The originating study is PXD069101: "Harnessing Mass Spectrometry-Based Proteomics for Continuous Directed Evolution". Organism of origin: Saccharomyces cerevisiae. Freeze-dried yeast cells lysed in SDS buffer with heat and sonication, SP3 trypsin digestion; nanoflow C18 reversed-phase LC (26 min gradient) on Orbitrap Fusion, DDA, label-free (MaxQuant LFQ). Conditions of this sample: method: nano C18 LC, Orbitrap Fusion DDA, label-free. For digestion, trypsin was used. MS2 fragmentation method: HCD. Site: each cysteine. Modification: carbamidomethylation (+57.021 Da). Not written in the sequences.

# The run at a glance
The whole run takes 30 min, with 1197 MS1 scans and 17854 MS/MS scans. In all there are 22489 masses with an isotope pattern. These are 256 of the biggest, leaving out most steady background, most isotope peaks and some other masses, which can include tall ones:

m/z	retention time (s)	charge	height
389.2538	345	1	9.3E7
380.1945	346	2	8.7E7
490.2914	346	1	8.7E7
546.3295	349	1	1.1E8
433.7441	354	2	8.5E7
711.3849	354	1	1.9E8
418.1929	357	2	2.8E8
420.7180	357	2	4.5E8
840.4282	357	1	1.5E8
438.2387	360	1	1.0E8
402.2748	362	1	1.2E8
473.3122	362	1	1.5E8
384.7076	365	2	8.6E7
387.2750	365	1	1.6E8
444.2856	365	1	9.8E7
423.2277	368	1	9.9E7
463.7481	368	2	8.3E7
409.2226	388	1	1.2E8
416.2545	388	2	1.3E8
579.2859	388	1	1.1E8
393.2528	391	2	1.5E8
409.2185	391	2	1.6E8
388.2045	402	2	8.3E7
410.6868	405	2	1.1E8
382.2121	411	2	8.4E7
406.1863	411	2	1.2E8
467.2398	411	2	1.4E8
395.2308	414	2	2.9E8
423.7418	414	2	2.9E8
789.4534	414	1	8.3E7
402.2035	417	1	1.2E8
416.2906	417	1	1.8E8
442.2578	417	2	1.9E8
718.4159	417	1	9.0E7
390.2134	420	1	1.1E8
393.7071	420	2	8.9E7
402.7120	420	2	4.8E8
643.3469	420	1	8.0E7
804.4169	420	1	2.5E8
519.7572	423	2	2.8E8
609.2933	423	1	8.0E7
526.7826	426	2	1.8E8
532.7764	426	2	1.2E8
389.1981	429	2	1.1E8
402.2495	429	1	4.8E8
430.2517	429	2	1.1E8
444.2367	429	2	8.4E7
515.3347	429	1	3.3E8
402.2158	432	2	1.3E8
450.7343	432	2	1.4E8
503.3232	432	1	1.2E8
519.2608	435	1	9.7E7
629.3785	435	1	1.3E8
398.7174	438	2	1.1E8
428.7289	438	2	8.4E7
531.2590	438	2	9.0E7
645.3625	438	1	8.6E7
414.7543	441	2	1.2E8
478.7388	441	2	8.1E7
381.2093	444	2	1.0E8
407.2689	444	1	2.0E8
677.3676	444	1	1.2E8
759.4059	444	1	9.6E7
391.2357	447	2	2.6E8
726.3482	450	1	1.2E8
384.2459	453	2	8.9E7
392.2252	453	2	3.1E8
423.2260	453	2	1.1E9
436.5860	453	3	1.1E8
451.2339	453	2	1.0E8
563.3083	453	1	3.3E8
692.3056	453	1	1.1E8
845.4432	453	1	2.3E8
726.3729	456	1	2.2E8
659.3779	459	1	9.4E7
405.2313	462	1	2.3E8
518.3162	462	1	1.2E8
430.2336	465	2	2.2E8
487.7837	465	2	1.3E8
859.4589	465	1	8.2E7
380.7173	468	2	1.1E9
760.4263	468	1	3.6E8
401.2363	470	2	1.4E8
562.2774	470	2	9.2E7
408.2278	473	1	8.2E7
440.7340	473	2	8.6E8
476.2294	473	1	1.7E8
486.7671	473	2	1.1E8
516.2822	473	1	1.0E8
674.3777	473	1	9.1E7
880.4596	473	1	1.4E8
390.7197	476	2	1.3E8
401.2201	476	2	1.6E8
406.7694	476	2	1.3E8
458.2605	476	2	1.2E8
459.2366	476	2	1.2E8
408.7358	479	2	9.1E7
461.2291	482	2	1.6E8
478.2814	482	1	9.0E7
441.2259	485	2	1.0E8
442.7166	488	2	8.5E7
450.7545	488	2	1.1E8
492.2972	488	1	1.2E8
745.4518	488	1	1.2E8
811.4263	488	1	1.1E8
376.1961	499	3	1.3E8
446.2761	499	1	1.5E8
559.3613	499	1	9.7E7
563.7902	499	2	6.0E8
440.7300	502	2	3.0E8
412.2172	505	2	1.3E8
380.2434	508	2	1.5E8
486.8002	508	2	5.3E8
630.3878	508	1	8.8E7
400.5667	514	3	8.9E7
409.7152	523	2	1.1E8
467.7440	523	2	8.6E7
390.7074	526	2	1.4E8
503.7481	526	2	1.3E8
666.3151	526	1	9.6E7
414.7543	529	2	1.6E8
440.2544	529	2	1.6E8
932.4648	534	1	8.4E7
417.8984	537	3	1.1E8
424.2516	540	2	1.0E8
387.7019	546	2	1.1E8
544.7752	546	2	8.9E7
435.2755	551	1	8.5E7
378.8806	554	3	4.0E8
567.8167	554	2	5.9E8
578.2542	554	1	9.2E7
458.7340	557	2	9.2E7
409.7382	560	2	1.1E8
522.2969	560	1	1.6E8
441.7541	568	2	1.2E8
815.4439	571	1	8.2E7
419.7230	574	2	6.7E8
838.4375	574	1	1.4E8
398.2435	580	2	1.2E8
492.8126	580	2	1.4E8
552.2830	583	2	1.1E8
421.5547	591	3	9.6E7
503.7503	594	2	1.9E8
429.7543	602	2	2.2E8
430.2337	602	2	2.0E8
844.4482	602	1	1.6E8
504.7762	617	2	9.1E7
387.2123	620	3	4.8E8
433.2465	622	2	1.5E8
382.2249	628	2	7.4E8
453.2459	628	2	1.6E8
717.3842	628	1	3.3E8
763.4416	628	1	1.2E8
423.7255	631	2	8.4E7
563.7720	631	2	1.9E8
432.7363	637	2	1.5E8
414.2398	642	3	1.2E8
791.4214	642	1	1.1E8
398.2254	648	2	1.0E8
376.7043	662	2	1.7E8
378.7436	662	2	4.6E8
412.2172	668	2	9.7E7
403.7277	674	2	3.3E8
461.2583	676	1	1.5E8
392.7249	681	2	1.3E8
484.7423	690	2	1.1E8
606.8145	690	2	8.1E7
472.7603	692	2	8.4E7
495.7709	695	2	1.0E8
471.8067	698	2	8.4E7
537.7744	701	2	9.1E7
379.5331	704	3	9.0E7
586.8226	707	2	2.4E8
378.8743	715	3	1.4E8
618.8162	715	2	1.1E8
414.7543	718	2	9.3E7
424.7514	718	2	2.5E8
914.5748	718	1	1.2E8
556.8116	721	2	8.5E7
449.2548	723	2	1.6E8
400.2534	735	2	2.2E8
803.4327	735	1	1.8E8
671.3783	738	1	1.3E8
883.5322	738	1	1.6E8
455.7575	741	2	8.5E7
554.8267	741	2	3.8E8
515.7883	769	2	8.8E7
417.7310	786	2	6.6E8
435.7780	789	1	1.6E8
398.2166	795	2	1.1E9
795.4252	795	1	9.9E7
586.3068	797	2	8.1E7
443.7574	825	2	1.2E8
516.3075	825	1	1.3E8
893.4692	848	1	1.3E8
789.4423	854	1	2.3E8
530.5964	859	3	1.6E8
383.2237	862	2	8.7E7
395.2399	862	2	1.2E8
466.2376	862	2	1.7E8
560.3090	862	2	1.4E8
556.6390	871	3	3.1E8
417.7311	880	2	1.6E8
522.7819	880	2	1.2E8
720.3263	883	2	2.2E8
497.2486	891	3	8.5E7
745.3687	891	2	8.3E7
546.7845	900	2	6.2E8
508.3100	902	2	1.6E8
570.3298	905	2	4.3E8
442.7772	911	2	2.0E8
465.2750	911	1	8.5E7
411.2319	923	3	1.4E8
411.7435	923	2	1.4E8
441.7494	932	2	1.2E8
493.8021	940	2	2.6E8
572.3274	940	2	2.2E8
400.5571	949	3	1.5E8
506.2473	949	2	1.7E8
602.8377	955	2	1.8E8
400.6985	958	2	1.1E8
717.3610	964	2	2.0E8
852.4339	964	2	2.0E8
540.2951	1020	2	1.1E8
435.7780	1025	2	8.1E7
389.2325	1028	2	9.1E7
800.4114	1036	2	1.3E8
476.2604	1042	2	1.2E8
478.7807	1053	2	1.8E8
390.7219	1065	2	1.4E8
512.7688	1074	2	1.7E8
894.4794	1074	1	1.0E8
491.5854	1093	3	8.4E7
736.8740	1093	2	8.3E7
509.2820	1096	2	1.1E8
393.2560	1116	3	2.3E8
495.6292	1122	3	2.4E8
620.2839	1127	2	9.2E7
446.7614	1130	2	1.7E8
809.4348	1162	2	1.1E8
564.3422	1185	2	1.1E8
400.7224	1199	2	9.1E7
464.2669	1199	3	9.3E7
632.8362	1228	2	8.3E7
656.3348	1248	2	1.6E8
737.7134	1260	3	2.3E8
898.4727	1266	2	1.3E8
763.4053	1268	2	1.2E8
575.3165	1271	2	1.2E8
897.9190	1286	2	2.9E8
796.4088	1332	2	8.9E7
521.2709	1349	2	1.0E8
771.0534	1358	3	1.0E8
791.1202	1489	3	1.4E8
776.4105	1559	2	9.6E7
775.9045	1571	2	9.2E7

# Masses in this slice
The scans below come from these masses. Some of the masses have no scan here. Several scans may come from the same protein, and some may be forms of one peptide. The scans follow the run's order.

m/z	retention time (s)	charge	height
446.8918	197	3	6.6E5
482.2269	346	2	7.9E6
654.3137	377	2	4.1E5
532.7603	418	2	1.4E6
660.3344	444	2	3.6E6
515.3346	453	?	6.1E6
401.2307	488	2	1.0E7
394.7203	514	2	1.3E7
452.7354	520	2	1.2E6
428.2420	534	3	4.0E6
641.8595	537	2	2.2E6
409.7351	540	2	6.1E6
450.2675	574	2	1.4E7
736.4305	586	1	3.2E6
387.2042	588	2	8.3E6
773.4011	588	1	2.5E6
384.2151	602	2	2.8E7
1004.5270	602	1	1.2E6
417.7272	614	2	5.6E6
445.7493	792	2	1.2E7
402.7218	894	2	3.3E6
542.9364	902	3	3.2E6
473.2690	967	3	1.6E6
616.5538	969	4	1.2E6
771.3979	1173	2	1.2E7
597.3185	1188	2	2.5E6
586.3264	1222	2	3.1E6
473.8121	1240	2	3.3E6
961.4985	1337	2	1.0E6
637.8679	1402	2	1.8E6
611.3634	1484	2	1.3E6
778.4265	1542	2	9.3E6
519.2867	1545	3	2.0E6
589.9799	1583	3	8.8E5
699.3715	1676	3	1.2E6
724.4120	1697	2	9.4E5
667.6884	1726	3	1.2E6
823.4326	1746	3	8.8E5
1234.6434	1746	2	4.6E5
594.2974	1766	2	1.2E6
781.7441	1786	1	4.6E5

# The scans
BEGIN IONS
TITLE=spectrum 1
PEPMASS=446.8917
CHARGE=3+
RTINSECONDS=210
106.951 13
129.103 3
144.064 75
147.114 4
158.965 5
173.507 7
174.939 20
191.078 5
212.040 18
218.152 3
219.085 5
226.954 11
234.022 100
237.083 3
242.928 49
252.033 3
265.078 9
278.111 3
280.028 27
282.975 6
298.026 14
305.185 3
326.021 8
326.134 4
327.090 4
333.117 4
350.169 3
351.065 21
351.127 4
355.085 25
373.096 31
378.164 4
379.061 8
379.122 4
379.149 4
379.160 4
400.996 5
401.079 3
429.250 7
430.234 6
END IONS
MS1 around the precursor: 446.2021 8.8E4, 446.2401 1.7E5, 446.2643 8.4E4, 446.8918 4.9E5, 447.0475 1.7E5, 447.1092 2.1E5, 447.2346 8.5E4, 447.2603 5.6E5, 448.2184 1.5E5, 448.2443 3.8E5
Matched peaks: -
Sequences that fit: no confident match

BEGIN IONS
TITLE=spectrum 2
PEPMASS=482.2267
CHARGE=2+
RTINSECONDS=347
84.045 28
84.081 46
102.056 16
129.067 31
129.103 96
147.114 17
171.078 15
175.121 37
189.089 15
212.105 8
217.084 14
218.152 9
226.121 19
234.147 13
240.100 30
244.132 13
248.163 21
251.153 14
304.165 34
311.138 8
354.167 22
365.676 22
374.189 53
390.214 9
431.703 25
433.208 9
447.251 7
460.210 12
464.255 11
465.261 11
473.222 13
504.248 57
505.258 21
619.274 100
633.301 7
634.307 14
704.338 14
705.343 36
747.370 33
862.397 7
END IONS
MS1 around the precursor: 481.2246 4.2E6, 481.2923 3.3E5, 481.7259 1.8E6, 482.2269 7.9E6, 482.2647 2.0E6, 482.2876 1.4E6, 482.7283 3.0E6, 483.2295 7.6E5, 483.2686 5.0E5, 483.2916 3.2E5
Matched peaks:
175.121: y1 +R
304.165: y2 +E
433.208: y3 +E
504.248: y4 +A
619.274: y5 +D
747.370: y6 +K
374.189: y6++
862.397: y7 +D
431.703: y7++
217.084: b2 +TD
460.210: b4 +KD
365.676: y6-NH3++
189.089: a2
473.222: precursor-H2O++
244.132: int DK
84.045: E-H2O immonium
84.081: K-NH3 immonium
102.056: E immonium
Sequences that fit:
- TDKDAEER [99%]
From: Sterol 24-C-methyltransferase ERG6 (ERG6, P25087)

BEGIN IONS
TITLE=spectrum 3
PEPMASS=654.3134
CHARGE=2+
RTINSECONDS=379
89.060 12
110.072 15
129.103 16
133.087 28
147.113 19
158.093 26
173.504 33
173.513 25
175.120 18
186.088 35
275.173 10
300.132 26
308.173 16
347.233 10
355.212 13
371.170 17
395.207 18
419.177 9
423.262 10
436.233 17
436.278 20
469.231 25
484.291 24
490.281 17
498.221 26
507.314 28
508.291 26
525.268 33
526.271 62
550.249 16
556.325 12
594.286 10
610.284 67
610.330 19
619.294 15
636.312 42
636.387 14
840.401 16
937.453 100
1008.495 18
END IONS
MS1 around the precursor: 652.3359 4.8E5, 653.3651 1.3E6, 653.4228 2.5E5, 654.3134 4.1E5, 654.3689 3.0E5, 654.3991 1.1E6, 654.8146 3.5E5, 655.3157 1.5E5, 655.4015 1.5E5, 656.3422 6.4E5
Matched peaks:
147.113: y1 +K
526.271: y4 +HQN
840.401: y8
937.453: y9 +P
469.231: y9++
1008.495: y10 +A
186.088: b2 +NA
300.132: b3 +N
371.170: b4 +A
129.103: y1-H2O
158.093: a2
110.072: H immonium
Sequences that fit:
- NANAPGEAGHQNK [99%]
From: Reticulon-like protein 2 (RTN2, Q12443)

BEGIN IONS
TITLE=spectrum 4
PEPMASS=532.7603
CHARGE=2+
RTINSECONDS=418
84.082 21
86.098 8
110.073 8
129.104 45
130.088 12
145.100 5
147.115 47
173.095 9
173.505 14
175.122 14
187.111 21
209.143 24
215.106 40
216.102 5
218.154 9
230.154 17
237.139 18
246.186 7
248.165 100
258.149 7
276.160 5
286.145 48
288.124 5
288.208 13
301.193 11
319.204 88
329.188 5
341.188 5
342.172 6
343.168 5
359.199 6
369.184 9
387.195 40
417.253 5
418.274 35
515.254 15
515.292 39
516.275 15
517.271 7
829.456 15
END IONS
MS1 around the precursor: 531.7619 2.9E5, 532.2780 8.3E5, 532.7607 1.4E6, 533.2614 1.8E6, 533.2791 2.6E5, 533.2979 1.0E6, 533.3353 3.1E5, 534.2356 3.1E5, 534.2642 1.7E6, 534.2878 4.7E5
Matched peaks:
147.115: y1 +K
218.154: y2 +A
130.088: y1-NH3
517.271: y5-H2O
84.082: K-NH3 immonium
Sequences that fit:
- KNDDGSMVAK [60%]
From: Glutamate--tRNA ligase, cytoplasmic (GUS1, P46655), if the peptide is right

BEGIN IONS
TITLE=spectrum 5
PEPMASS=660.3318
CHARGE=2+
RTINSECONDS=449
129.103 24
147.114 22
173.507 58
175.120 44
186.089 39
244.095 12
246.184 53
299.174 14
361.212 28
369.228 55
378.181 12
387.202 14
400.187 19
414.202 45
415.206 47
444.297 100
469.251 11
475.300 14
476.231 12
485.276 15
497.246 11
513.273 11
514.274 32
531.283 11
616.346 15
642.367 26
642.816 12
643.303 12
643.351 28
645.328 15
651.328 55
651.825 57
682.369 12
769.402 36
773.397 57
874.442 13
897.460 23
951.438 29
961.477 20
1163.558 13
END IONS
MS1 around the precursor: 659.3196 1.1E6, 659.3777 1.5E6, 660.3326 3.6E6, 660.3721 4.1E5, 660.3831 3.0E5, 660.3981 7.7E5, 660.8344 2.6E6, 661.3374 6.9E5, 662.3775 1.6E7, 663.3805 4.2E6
Matched peaks:
175.120: y1 +R
369.228: y3 +PP
531.283: y9++
951.438: b9
682.369: y6-NH3
769.402: y7-NH3
897.460: y8-NH3
651.328: precursor-H2O++
651.825: precursor-NH3++
Sequences that fit:
- GSNFQSSSRPPR [90%]
From: Eukaryotic translation initiation factor 4B (TIF3, P34167)

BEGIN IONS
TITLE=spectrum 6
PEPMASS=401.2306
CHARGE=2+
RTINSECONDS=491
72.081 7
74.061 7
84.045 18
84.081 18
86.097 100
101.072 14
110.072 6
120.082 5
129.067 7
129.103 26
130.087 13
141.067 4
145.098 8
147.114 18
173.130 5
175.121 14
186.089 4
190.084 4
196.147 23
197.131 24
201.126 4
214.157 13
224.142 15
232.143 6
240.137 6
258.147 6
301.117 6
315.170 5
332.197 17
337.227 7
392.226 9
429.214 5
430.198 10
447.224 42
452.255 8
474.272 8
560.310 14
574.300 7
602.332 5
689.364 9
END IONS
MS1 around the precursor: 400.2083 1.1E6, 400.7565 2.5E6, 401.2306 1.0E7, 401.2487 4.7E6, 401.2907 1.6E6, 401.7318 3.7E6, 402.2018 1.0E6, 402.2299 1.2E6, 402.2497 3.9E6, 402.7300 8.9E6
Matched peaks:
147.114: y1 +K
447.224: y4 +GNE
560.310: y5 +L
129.103: y1-H2O
130.087: y1-NH3
258.147: y2-H2O
429.214: y4-H2O
430.198: y4-NH3
224.142: b2-H2O
337.227: b3-H2O
101.072: a1
214.157: a2
392.226: precursor-H2O++
84.045: E-H2O immonium
84.081: K-NH3 immonium
86.097: L/I immonium
Sequences that fit:
- QILGNEK [90%]
From: Cell division control protein 53 (CDC53, Q12018)

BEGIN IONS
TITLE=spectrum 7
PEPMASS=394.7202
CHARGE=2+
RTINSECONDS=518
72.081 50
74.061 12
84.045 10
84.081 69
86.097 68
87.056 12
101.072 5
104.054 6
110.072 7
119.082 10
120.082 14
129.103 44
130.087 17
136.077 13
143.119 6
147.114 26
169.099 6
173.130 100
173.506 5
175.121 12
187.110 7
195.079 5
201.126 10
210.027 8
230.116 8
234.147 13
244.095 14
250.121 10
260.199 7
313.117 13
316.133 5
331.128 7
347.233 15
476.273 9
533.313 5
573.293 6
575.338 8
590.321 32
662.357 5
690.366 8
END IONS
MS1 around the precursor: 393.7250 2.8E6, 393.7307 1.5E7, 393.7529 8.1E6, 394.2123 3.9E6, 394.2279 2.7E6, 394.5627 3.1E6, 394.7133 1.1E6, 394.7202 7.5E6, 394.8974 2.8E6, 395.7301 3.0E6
Matched peaks:
175.121: y1 +R
187.110: a2
72.081: V immonium
87.056: N immonium
Sequences that fit:
- VDVNVSR [60%]
From: Glutamate--tRNA ligase, cytoplasmic (GUS1, P46655), if the peptide is right

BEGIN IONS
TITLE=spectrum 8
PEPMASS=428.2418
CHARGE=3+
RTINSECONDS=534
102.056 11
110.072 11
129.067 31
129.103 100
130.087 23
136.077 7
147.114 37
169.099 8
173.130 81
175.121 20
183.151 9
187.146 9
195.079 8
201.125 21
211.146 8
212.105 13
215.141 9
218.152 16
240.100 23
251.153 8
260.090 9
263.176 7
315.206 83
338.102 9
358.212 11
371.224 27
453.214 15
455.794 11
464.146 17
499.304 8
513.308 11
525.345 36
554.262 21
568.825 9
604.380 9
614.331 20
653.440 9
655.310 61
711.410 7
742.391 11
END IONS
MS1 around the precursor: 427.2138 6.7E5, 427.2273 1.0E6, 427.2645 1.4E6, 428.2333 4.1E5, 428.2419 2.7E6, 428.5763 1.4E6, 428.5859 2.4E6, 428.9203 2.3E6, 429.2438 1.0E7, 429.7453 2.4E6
Matched peaks:
147.114: y1 +K
218.152: y2 +A
315.206: y3 +P
525.345: y5 +PL
263.176: y5++
653.440: y6 +K
455.794: y9++ +GSL
513.308: y10++ +D
129.103: y1-H2O
130.087: y1-NH3
201.125: y2-NH3
568.825: y11-NH3++
240.100: b2-H2O
102.056: a1
260.090: int DGS
Sequences that fit:
- EQDGSLKPLPAK [99%]
From: Alanine--tRNA ligase, mitochondrial (ALA1, P40825)

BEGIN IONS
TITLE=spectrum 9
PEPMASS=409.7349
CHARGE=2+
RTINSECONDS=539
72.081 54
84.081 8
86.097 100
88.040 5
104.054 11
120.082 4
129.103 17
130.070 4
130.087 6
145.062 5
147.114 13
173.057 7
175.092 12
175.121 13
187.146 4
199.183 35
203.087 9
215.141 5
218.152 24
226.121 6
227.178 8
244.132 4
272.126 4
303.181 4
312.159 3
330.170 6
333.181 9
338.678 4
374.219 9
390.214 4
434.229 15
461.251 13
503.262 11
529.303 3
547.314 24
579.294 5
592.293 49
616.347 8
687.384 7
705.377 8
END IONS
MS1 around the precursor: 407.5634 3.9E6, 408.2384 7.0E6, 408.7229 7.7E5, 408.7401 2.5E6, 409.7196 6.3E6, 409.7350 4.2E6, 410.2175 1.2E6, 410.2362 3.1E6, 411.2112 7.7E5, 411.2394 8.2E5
Matched peaks:
175.121: y1 +R
390.214: y3 +TN
461.251: y4 +A
592.293: y5 +M
705.377: y6 +I
227.178: b2 +II
199.183: a2
175.092: int MA-CO
203.087: int MA
86.097: L/I immonium
104.054: M immonium
Sequences that fit:
- IIMATNR [99%]
From: 26S proteasome regulatory subunit 8 homolog (RPT6, Q01939) (or a close relative)

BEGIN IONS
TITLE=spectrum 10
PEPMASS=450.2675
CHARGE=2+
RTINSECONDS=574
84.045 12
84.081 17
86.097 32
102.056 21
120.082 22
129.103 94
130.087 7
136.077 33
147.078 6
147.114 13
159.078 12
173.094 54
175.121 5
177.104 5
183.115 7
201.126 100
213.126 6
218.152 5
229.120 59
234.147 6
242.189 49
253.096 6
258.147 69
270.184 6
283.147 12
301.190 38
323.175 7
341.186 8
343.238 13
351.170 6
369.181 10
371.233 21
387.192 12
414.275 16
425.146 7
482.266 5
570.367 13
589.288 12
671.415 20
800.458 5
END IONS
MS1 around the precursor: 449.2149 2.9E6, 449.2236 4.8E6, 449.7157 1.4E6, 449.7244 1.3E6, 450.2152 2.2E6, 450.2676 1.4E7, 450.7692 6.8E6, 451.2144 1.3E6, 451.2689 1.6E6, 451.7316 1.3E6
Matched peaks:
173.094: y2 +PG
301.190: y3 +K
414.275: y4 +I
570.367: y6 +GV
671.415: y7 +T
800.458: y8 +E
229.120: b2 +VE
387.192: b4 +TG
369.181: b4-H2O
201.126: a2
159.078: int TG
242.189: int IK
258.147: int TGV
270.184: int GVI
371.233: int TGVI
84.045: E-H2O immonium
84.081: K-NH3 immonium
86.097: L/I immonium
102.056: E immonium
Sequences that fit:
- VETGVIKPG [99%]
From: Elongation factor 1-alpha (TEF1, P02994)

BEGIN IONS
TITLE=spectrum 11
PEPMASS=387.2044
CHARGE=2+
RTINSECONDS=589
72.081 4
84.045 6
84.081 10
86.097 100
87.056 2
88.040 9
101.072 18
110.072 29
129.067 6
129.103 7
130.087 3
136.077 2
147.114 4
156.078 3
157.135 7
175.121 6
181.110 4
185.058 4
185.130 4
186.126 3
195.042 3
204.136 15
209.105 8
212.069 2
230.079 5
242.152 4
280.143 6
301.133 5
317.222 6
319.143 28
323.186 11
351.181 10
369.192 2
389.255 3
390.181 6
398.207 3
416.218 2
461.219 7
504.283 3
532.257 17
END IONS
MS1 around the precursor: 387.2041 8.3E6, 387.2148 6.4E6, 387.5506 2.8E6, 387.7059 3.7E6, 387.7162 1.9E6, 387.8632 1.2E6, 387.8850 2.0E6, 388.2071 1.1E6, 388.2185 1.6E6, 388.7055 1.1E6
Matched peaks:
319.143: y2 +HY
390.181: y3 +A
461.219: y4 +A
532.257: y5 +A
129.067: b2 +GA
242.152: b3 +I
301.133: y2-H2O
101.072: a2
157.135: int AI-CO
181.110: int AH-CO
185.130: int AI
209.105: int AH
280.143: int AAH
351.181: int AAAH
86.097: L/I immonium
110.072: H immonium
136.077: Y immonium
Sequences that fit:
- GAIAAAHY [98%]
From: Fructose-bisphosphate aldolase (FBA1, P14540)

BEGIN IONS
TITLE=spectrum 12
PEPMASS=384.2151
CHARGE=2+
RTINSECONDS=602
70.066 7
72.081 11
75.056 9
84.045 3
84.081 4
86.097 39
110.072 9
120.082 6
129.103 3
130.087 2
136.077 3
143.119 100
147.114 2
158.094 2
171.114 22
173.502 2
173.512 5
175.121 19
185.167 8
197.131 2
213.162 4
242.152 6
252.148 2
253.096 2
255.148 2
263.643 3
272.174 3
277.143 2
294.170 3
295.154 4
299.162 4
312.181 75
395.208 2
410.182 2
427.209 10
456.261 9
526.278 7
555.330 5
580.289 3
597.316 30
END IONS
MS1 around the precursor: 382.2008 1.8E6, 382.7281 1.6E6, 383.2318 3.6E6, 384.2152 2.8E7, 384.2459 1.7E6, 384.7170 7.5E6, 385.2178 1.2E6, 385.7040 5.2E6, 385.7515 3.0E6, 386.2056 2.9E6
Matched peaks:
175.121: y1 +R
312.181: y2 +H
427.209: y3 +D
526.278: y4 +V
263.643: y4++
597.316: y5 +A
299.162: y5++
171.114: b2 +GI
242.152: b3 +A
158.094: y1-NH3
294.170: y2-H2O
295.154: y2-NH3
410.182: y3-NH3
580.289: y5-NH3
143.119: a2
253.096: int DH
72.081: V immonium
86.097: L/I immonium
110.072: H immonium
Sequences that fit:
- GIAVDHR [98%]
From: Large ribosomal subunit protein eL13B (RPL13B, P40212) (or a close relative)

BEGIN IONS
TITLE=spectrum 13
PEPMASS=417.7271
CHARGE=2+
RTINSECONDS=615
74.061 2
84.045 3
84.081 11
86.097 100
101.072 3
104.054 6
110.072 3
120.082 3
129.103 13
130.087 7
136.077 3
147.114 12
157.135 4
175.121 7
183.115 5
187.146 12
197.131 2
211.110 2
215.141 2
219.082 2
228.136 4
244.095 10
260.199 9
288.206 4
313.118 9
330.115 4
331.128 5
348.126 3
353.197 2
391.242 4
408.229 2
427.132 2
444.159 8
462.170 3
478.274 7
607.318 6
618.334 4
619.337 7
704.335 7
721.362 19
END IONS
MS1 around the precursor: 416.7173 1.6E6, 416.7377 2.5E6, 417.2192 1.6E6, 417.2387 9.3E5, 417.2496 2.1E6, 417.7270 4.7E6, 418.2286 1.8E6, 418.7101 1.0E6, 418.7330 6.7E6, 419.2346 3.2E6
Matched peaks:
147.114: y1 +K
260.199: y2 +I
391.242: y3 +M
478.274: y4 +S
607.318: y5 +E
721.362: y6 +N
228.136: b2 +IN
129.103: y1-H2O
130.087: y1-NH3
704.335: y6-NH3
211.110: b2-NH3
219.082: int SM
244.095: int NE
313.118: int NES-H2O
330.115: int ESM-H2O
331.128: int NES
348.126: int ESM
462.170: int NESM
84.045: E-H2O immonium
84.081: K-NH3 immonium
86.097: L/I immonium
104.054: M immonium
Sequences that fit:
- INESMIK [99%]
From: Trehalose synthase complex regulatory subunit TSL1 (TSL1, P38427)

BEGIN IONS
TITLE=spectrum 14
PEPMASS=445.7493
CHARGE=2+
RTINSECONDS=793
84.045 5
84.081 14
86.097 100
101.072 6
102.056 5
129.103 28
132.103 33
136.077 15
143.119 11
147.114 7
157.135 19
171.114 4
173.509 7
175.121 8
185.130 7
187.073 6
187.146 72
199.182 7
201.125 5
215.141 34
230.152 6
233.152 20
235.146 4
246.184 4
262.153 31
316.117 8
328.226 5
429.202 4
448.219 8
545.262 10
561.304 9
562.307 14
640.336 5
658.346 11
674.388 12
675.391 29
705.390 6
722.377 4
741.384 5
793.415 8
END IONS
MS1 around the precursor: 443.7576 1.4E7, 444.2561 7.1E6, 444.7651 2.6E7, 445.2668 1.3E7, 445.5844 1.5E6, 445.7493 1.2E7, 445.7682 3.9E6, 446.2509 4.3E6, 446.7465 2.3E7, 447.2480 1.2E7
Matched peaks:
132.103: y1 +L
233.152: y2 +T
562.307: y5 +SLE
201.125: b2 +LS
658.346: b6
215.141: y2-H2O
640.336: b6-H2O
741.384: b7-H2O
84.045: E-H2O immonium
86.097: L/I immonium
101.072: Q immonium
102.056: E immonium
Sequences that fit:
- LSQSLETL [80%]
- TKGEELTL [15%]
More than one sequence is compatible with the scan.
From: Glutamate--tRNA ligase, cytoplasmic (GUS1, P46655), if the peptide is right

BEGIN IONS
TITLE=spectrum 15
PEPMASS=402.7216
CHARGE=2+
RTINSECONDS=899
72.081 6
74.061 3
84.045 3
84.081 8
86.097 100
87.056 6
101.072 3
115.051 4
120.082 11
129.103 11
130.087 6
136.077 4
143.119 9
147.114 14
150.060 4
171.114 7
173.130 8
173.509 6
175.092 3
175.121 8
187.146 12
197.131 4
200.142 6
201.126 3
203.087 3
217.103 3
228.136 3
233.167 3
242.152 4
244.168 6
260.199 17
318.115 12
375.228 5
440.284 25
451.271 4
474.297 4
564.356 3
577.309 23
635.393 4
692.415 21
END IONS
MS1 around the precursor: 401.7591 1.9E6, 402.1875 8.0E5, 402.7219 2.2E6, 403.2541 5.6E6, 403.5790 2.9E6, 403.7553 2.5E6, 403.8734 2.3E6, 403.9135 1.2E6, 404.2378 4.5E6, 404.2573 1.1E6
Matched peaks:
147.114: y1 +K
260.199: y2 +L
577.309: y5 +MEG
228.136: b2 +NL
129.103: y1-H2O
130.087: y1-NH3
87.056: a1
200.142: a2
143.119: int GL-CO
171.114: int GL
84.045: E-H2O immonium
84.081: K-NH3 immonium
86.097: L/I immonium
Sequences that fit:
- NLMEGLK [65%]
From: DNA primase large subunit (PRI2, P20457), if the peptide is right

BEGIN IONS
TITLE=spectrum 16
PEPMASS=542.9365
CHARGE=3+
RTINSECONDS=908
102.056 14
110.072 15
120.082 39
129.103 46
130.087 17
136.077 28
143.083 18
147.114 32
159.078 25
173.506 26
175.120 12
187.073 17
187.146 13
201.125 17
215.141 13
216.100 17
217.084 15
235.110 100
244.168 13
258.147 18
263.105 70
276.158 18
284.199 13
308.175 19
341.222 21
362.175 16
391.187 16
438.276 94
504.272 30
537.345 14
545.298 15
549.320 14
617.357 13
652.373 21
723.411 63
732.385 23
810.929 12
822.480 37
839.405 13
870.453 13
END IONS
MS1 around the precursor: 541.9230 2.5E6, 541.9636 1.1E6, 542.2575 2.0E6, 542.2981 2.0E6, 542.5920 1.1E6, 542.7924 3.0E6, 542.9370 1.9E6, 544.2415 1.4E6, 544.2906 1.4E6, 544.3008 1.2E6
Matched peaks:
147.114: y1 +K
276.158: y2 +E
391.187: y3 +D
504.272: y4 +L
617.357: y5 +I
732.385: y6 +D
308.175: b3 +LGH
549.320: b5 +IQ
129.103: y1-H2O
130.087: y1-NH3
258.147: y2-H2O
102.056: E immonium
110.072: H immonium
Sequences that fit:
- LGHIQEGCDILDEK [99%]
From: IML2-like protein YKR018C (YKR018C, P36114) (or a close relative)

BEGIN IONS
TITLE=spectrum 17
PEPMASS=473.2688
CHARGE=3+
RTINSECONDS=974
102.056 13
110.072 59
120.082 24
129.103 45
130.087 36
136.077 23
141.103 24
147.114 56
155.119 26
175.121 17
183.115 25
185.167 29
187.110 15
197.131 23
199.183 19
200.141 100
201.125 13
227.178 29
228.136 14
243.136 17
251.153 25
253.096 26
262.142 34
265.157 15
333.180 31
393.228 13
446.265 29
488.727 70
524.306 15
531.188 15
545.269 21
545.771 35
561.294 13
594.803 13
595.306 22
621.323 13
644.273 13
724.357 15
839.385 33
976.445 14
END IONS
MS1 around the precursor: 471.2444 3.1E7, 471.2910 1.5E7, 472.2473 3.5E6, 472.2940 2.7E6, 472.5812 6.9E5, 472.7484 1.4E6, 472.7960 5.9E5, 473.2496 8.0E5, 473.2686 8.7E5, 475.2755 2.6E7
Matched peaks:
147.114: y1 +K
524.306: y9++
129.103: y1-H2O
130.087: y1-NH3
102.056: E immonium
110.072: H immonium
Sequences that fit:
- QLELAHLEHSLK [60%]
From: Phosphoacetylglucosamine mutase (PCM1, P38628), if the peptide is right

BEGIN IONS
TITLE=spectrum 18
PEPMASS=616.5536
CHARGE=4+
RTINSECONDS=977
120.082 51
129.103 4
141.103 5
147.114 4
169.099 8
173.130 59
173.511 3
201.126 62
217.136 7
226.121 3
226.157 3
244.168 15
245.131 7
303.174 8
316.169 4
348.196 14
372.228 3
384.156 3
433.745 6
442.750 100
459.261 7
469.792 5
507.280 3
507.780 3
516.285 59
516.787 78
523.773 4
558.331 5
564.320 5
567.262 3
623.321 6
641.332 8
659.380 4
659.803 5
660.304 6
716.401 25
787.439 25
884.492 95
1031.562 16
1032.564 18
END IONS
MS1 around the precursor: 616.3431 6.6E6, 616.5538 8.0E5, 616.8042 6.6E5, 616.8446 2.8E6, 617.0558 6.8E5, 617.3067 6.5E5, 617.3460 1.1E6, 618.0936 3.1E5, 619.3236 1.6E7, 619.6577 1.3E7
Matched peaks:
147.114: y1 +K
564.320: y5
523.773: y10++
567.262: b9++
659.803: b11++ +QG
129.103: y1-H2O
201.126: a2
120.082: F immonium
660.304: b11++ 13C
Sequences that fit:
- VEMHHEQLEQGVPGDNVGFNVK [60%]
From: Elongation factor 1-alpha (TEF1, P02994), if the peptide is right

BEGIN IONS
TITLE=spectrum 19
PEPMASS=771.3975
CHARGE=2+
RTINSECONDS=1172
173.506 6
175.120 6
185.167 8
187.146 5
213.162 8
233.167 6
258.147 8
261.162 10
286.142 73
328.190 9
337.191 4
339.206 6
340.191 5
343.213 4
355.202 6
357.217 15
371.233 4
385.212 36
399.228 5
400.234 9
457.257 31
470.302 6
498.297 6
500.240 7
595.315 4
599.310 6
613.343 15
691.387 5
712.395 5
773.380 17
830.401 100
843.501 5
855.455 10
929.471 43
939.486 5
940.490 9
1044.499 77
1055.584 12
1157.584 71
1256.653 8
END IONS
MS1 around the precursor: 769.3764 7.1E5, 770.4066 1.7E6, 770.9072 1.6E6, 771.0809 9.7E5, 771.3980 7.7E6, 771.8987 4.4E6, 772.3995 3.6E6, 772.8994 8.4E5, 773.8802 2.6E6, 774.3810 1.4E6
Matched peaks:
175.120: y1 +R
343.213: y3 +PA
400.234: y4 +G
457.257: y5 +G
613.343: y7 +GV
773.380: y8 +C
830.401: y9 +G
929.471: y10 +V
1044.499: y11 +D
1157.584: y12 +L
1256.653: y13 +V
286.142: b3 +GDL
385.212: b4 +V
498.297: b5 +L
712.395: b7 +DV
595.315: b6-H2O
258.147: a3
357.217: a4
470.302: a5
185.167: int LV-CO
213.162: int LV
328.190: int DLV
Sequences that fit:
- GDLVLDVGCGVGGPAR [99%]
From: Sterol 24-C-methyltransferase ERG6 (ERG6, P25087)

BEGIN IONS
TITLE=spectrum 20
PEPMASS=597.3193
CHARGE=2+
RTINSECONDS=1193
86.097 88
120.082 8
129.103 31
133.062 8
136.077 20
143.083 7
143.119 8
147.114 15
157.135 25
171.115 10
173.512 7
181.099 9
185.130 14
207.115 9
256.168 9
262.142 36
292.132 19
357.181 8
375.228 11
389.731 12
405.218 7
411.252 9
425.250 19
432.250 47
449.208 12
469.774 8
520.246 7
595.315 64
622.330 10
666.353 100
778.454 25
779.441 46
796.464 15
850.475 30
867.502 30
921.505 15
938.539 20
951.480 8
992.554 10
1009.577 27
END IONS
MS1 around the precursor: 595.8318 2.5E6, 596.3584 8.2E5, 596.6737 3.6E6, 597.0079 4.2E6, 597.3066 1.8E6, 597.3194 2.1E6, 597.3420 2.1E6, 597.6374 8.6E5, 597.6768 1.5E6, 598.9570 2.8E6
Matched peaks:
147.114: y1 +K
262.142: y2 +D
375.228: y3 +L
171.115: b2 +GI
129.103: y1-H2O
143.119: a2
86.097: L/I immonium
136.077: Y immonium
Sequences that fit:
- GIWYGIELDK [35%]
- GTLDAISLSGMK at M+1 [25%]
More than one sequence is compatible with the scan.

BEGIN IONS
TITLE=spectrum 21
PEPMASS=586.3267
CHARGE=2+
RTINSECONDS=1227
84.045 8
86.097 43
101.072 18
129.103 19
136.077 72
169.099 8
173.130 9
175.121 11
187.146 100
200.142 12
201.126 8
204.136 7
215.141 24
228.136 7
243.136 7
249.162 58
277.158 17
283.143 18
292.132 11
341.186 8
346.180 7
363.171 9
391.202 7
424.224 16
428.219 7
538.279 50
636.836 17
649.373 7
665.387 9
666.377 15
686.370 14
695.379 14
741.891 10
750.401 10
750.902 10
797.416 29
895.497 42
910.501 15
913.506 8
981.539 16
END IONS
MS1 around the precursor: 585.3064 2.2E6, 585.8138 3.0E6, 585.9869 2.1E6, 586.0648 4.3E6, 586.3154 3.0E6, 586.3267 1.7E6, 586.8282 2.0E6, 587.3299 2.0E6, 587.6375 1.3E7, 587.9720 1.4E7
Matched peaks:
424.224: y3 +YNK
695.379: y6 +SAI
895.497: y8 +SL
277.158: b2 +YL
129.103: y1-H2O
346.180: b3-H2O
249.162: a2
86.097: L/I immonium
136.077: Y immonium
Sequences that fit:
- YLSLSAIYNK [90%]
From: Clustered mitochondria protein 1 (CLU1, Q03690)

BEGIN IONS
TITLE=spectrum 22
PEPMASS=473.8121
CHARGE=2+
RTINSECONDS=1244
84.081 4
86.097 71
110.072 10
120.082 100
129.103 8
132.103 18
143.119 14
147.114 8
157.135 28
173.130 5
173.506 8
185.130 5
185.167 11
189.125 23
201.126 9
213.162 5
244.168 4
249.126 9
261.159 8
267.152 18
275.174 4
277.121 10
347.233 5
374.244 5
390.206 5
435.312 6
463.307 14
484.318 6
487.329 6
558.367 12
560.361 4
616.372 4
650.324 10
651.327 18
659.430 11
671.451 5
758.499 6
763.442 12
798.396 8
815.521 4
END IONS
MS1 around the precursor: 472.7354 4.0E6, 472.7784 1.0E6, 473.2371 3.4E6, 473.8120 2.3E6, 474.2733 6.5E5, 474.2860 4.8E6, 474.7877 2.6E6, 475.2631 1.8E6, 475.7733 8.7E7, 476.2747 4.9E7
Matched peaks: -
Sequences that fit: no peptide assigned

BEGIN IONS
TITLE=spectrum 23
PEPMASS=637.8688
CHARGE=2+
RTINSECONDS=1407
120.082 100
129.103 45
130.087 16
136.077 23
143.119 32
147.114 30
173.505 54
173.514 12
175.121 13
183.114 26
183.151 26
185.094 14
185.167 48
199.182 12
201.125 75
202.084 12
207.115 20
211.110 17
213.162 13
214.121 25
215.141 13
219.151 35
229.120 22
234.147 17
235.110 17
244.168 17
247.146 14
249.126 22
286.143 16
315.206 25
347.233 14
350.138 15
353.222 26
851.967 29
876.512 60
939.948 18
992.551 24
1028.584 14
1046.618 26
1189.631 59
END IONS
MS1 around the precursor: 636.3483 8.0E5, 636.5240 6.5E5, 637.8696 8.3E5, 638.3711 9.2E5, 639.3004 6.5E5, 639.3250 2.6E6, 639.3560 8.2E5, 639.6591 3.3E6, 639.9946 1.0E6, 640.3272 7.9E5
Matched peaks:
147.114: y1 +K
234.147: y2 +S
347.233: y3 +L
876.512: y8
1046.618: y10 +GI
229.120: b2 +EV
286.143: b3 +G
129.103: y1-H2O
130.087: y1-NH3
211.110: b2-H2O
201.125: a2
Sequences that fit:
- EVGISDLTLLSK [99%]
From: Myosin-3 (MYO3, P36006)

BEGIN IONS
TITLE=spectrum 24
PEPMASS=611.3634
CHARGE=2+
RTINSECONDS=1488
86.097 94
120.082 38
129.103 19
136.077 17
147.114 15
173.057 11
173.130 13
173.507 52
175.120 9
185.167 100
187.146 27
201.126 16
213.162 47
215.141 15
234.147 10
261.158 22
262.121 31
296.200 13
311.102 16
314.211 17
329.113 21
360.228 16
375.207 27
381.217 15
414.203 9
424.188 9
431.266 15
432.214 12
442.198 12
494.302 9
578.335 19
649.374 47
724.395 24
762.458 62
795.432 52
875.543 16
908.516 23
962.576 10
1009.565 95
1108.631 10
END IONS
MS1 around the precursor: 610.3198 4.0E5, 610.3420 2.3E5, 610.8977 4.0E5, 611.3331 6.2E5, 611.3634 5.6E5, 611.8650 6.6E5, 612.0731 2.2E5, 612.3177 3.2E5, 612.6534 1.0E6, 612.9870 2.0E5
Matched peaks:
147.114: y1 +K
234.147: y2 +S
381.217: y3 +F
494.302: y4 +L
724.395: y6 +TE
795.432: y7 +A
908.516: y8 +L
1009.565: y9 +T
1108.631: y10 +V
213.162: b2 +IV
314.211: b3 +T
129.103: y1-H2O
296.200: b3-H2O
185.167: a2
173.130: int VT-CO
187.146: int TL-CO
201.126: int VT
215.141: int TL
86.097: L/I immonium
120.082: F immonium
Sequences that fit:
- IVTLATELFSK [99%]
From: Serine/threonine-protein phosphatase 2B catalytic subunit A2 (CMP2, P14747)

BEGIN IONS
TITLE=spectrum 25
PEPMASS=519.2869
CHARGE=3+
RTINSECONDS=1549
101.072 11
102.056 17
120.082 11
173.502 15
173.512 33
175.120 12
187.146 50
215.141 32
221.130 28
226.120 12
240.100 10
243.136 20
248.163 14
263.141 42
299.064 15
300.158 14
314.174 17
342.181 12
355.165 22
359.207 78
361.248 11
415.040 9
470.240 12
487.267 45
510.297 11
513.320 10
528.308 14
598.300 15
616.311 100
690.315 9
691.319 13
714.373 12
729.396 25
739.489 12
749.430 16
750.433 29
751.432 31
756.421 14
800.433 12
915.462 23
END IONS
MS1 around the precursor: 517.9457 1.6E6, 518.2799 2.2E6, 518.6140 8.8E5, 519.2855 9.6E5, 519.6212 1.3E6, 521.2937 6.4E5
Matched peaks:
175.120: y1 +R
359.207: y3 +PS
487.267: y4 +Q
616.311: y5 +E
729.396: y6 +I
800.433: y7 +A
915.462: y8 +D
215.141: b2 +TL
528.308: b5 +LEA
756.421: b7 +ID
342.181: y3-NH3
470.240: y4-NH3
598.300: y5-H2O
510.297: b5-H2O
187.146: a2
226.120: int QP
243.136: int LE
300.158: int AID
314.174: int LEA
355.165: int EQP
101.072: Q immonium
102.056: E immonium
Sequences that fit:
- TLLEAIDAIEQPSR [99%]
From: Elongation factor 1-alpha (TEF1, P02994)

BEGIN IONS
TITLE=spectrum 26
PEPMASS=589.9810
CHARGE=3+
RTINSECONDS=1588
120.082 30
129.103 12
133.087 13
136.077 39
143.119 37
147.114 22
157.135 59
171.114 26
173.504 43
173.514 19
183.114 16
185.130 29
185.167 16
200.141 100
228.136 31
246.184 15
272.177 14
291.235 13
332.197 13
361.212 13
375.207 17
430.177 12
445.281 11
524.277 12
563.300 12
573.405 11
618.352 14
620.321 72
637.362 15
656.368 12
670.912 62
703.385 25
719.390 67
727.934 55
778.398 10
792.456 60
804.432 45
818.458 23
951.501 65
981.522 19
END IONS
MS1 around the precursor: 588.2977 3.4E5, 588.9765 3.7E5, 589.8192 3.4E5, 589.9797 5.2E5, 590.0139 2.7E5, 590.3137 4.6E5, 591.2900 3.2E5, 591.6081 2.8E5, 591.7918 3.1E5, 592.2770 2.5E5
Matched peaks:
272.177: y2 +PR
563.300: y4 +QY
620.321: y5 +G
719.390: y6 +V
818.458: y7 +V
981.522: y8 +Y
171.114: b2 +AV
656.368: b7
143.119: a2
136.077: Y immonium
Sequences that fit:
- AVVASDIMYVVGQYPR [99%]
From: Exportin-1 (CRM1, P30822)

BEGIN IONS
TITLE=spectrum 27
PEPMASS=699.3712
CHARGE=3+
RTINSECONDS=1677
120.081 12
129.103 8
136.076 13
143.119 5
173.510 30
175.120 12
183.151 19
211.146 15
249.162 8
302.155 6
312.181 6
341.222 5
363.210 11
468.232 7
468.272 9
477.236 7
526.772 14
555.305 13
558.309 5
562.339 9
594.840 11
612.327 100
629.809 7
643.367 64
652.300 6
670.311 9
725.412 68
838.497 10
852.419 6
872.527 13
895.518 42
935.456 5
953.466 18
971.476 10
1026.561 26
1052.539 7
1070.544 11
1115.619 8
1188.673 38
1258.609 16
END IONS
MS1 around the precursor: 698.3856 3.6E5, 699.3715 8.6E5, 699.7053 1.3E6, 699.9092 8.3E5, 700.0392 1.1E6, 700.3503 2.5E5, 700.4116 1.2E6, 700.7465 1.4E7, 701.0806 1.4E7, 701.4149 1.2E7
Matched peaks:
175.120: y1 +R
312.181: y2 +H
468.272: y4 +GV
555.305: y5 +S
612.327: y6 +G
725.412: y7 +L
363.210: y7++
838.497: y8 +I
895.518: y9 +G
1026.561: y10 +M
211.146: b2 +LP
670.311: b6
971.476: b9 +LST
1070.544: b10 +V
1258.609: b12 +MG
652.300: b6-H2O
852.419: b8-H2O
953.466: b9-H2O
1052.539: b10-H2O
183.151: a2
302.155: int MGI
341.222: int GILG
Sequences that fit:
- LPENESLSTVMGILGSGVHR [98%]
From: Protein SDS24 (SDS24, P38314)

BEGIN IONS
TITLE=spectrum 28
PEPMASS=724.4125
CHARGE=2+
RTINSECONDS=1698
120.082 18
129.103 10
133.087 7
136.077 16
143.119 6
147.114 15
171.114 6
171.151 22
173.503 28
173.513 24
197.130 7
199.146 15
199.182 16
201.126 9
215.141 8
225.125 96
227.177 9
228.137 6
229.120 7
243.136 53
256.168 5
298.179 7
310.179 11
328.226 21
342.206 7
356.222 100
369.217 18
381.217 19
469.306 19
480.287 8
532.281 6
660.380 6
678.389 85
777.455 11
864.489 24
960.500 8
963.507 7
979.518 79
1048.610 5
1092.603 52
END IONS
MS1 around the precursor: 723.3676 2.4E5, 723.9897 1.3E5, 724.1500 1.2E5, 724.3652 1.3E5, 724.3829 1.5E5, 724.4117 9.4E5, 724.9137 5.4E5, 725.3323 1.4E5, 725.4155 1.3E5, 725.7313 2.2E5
Matched peaks:
147.114: y1 +K
310.179: y2 +Y
381.217: y3 +A
480.287: y4 +V
678.389: y6 +PT
777.455: y7 +V
864.489: y8 +S
979.518: y9 +D
1092.603: y10 +I
243.136: b2 +(ac)-SL
356.222: b3 +L
469.306: b4 +I
129.103: y1-H2O
660.380: y6-H2O
225.125: b2-H2O
215.141: a2
328.226: a3
143.119: int VA-CO
171.114: int VA
197.130: int VP
199.182: int LL-CO
201.126: int TV
227.177: int LL
229.120: int ID
298.179: int VPT
342.206: int LID
369.217: int PTVA
532.281: int PTVAY
136.077: Y immonium
Sequences that fit:
- (ac)-SLLIDSVPTVAYK [99%]
From: Phosphoglucomutase 1 (PGM1, P33401)

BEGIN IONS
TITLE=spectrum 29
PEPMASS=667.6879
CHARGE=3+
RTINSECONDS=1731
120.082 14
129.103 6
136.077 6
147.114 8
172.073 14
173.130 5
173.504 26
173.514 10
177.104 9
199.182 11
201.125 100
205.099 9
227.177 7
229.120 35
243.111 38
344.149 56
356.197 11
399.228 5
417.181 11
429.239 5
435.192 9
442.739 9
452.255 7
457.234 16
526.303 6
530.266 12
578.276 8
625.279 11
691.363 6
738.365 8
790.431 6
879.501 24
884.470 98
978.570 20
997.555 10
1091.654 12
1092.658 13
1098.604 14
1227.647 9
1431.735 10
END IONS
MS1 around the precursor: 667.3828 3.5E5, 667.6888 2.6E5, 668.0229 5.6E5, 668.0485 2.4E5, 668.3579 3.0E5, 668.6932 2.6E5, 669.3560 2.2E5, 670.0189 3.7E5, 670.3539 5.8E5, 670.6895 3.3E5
Matched peaks:
147.114: y1 +K
526.303: y4 +HEL
884.470: y7 +PNF
442.739: y7++
997.555: y8 +I
1098.604: y9 +T
1227.647: y10 +E
1431.735: y12 +GF
229.120: b2 +DI
344.149: b3 +D
457.234: b4 +L
129.103: y1-H2O
201.125: a2
429.239: a4
177.104: int GF-CO
199.182: int LI-CO
205.099: int GF
227.177: int LI
399.228: int DLIG
435.192: int GFET
625.279: int PNFHE
738.365: int PNFHEL
120.082: F immonium
Sequences that fit:
- DIDLIGFETIPNFHELK [99%]
From: Homocysteine S-methyltransferase 1 (MHT1, Q12525)

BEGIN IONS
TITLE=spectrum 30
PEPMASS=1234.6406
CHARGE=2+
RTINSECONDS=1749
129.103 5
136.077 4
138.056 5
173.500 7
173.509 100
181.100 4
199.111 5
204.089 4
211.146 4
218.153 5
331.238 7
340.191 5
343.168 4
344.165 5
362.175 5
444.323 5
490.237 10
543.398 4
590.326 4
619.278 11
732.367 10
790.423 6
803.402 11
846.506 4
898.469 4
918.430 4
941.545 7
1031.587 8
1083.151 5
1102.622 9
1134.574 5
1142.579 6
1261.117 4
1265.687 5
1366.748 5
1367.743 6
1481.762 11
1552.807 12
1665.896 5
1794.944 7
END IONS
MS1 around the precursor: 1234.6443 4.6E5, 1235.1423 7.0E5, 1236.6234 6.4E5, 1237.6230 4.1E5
Matched peaks:
218.153: y2 +AK
331.238: y3 +I
444.323: y4 +L
543.398: y5 +V
846.506: y8 +TSD
1031.587: y10 +NA
1102.622: y11 +A
1265.687: y12 +Y
1366.748: y13 +T
1481.762: y14 +D
1552.807: y15 +A
1665.896: y16 +L
1794.944: y17 +E
1142.579: y21++
803.402: b7
129.103: y1-H2O
898.469: b8-H2O
344.165: int PTY-H2O
362.175: int PTY
490.237: int PTYQ
619.278: int PTYQE
732.367: int PTYQEL
136.077: Y immonium
1367.743: y13 13C
Sequences that fit:
- LAPTYQELADTYANATSDVLIAK [99%]
From: Protein disulfide-isomerase (PDI1, P17967)

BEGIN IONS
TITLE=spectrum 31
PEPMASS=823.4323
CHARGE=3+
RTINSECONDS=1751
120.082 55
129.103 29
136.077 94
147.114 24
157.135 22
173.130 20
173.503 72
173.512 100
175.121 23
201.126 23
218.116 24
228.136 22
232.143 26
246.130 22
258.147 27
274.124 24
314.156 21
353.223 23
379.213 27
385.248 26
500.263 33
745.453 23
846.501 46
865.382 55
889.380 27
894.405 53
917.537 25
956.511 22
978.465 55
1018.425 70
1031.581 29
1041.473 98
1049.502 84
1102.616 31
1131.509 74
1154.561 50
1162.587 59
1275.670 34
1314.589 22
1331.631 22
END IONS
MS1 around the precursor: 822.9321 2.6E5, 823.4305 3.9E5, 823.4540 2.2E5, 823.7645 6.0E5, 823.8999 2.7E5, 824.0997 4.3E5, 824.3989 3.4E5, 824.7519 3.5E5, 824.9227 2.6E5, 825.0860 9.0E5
Same neutral mass as scan 30, at another charge and at about the same time. The peaks in common include scan 30's y8, y10 and y11.
Matched peaks:
147.114: y1 +K
745.453: y7
846.501: y8 +T
917.537: y9 +A
1031.581: y10 +N
1102.616: y11 +A
129.103: y1-H2O
201.126: y2-NH3
157.135: a2
136.077: Y immonium
Sequences that fit:
- LAPTYQELADTYANATSDVLIAK [90%]
From: Protein disulfide-isomerase (PDI1, P17967)

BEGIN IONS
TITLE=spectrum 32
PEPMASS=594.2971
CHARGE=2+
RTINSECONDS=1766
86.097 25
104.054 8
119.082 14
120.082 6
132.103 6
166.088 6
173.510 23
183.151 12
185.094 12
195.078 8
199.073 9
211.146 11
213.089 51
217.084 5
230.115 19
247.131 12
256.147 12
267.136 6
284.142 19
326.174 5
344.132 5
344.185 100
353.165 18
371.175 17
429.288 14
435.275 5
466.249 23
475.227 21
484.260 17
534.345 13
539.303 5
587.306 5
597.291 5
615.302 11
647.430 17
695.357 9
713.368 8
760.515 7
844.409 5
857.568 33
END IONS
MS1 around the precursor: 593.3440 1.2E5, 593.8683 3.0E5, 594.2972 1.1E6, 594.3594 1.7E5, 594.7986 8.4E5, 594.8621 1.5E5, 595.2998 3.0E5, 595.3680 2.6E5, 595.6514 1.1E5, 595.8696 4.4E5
Matched peaks:
475.227: y4
713.368: b6
695.357: b6-H2O
86.097: L/I immonium
Sequences that fit:
- QADIRENGER [60%]
From: Uncharacterized protein SLP1 (SLP1, Q12232), if the peptide is right

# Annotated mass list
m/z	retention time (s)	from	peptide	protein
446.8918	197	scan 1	no label	-
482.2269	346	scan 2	TDKDAEER	ERG6
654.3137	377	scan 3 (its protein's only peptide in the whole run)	NANAPGEAGHQNK	RTN2 (rests on one peptide)
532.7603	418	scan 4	KNDDGSMVAK (uncertain)	GUS1, if the peptide is right
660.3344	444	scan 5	GSNFQSSSRPPR	TIF3
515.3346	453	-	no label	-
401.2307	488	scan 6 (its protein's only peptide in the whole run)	QILGNEK	CDC53 (rests on one peptide)
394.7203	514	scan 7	VDVNVSR (uncertain)	GUS1, if the peptide is right
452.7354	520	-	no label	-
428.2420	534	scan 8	EQDGSLKPLPAK	ALA1
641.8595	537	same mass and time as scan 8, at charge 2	EQDGSLKPLPAK	ALA1
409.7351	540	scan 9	IIMATNR	RPT6 (or a close relative)
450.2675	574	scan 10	VETGVIKPG	TEF1
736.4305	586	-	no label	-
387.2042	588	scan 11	GAIAAAHY	FBA1
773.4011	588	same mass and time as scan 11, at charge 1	GAIAAAHY	FBA1
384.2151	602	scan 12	GIAVDHR	RPL13B (or a close relative)
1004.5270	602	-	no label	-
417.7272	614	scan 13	INESMIK	TSL1
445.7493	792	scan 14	LSQSLETL (uncertain)	GUS1, if the peptide is right
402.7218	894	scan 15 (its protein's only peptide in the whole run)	NLMEGLK (uncertain)	PRI2, if the peptide is right (rests on one peptide)
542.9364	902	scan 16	LGHIQEGCDILDEK	YKR018C (or a close relative)
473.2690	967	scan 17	QLELAHLEHSLK (uncertain)	PCM1, if the peptide is right
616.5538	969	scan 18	VEMHHEQLEQGVPGDNVGFNVK (uncertain)	TEF1, if the peptide is right
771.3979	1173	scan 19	GDLVLDVGCGVGGPAR	ERG6
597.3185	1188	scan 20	GIWYGIELDK (only a guess)	-
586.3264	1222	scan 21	YLSLSAIYNK	CLU1
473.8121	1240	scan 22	no label	-
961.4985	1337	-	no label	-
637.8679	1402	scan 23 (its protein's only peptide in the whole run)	EVGISDLTLLSK	MYO3 (rests on one peptide)
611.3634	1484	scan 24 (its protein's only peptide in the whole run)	IVTLATELFSK	CMP2 (rests on one peptide)
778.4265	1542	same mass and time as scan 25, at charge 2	TLLEAIDAIEQPSR	TEF1
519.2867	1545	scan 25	TLLEAIDAIEQPSR	TEF1
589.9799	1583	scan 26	AVVASDIMYVVGQYPR	CRM1
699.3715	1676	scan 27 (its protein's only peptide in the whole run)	LPENESLSTVMGILGSGVHR	SDS24 (rests on one peptide)
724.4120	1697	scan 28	(ac)-SLLIDSVPTVAYK	PGM1
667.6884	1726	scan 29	DIDLIGFETIPNFHELK	MHT1
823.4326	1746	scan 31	LAPTYQELADTYANATSDVLIAK	PDI1
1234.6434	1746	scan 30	LAPTYQELADTYANATSDVLIAK	PDI1
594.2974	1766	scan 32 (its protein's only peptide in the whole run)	QADIRENGER (uncertain)	SLP1, if the peptide is right (rests on one peptide)
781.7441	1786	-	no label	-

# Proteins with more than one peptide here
- Scans 2 and 19: 2 peptides of Sterol 24-C-methyltransferase ERG6 (ERG6, P25087). These scans cover residues 54-61 and 120-135 of its 383 residues.
- Scans 10 and 25: 2 peptides of Elongation factor 1-alpha (TEF1, P02994). These scans cover residues 225-238 and 265-273 of its 458 residues. Scan 18 may belong here too.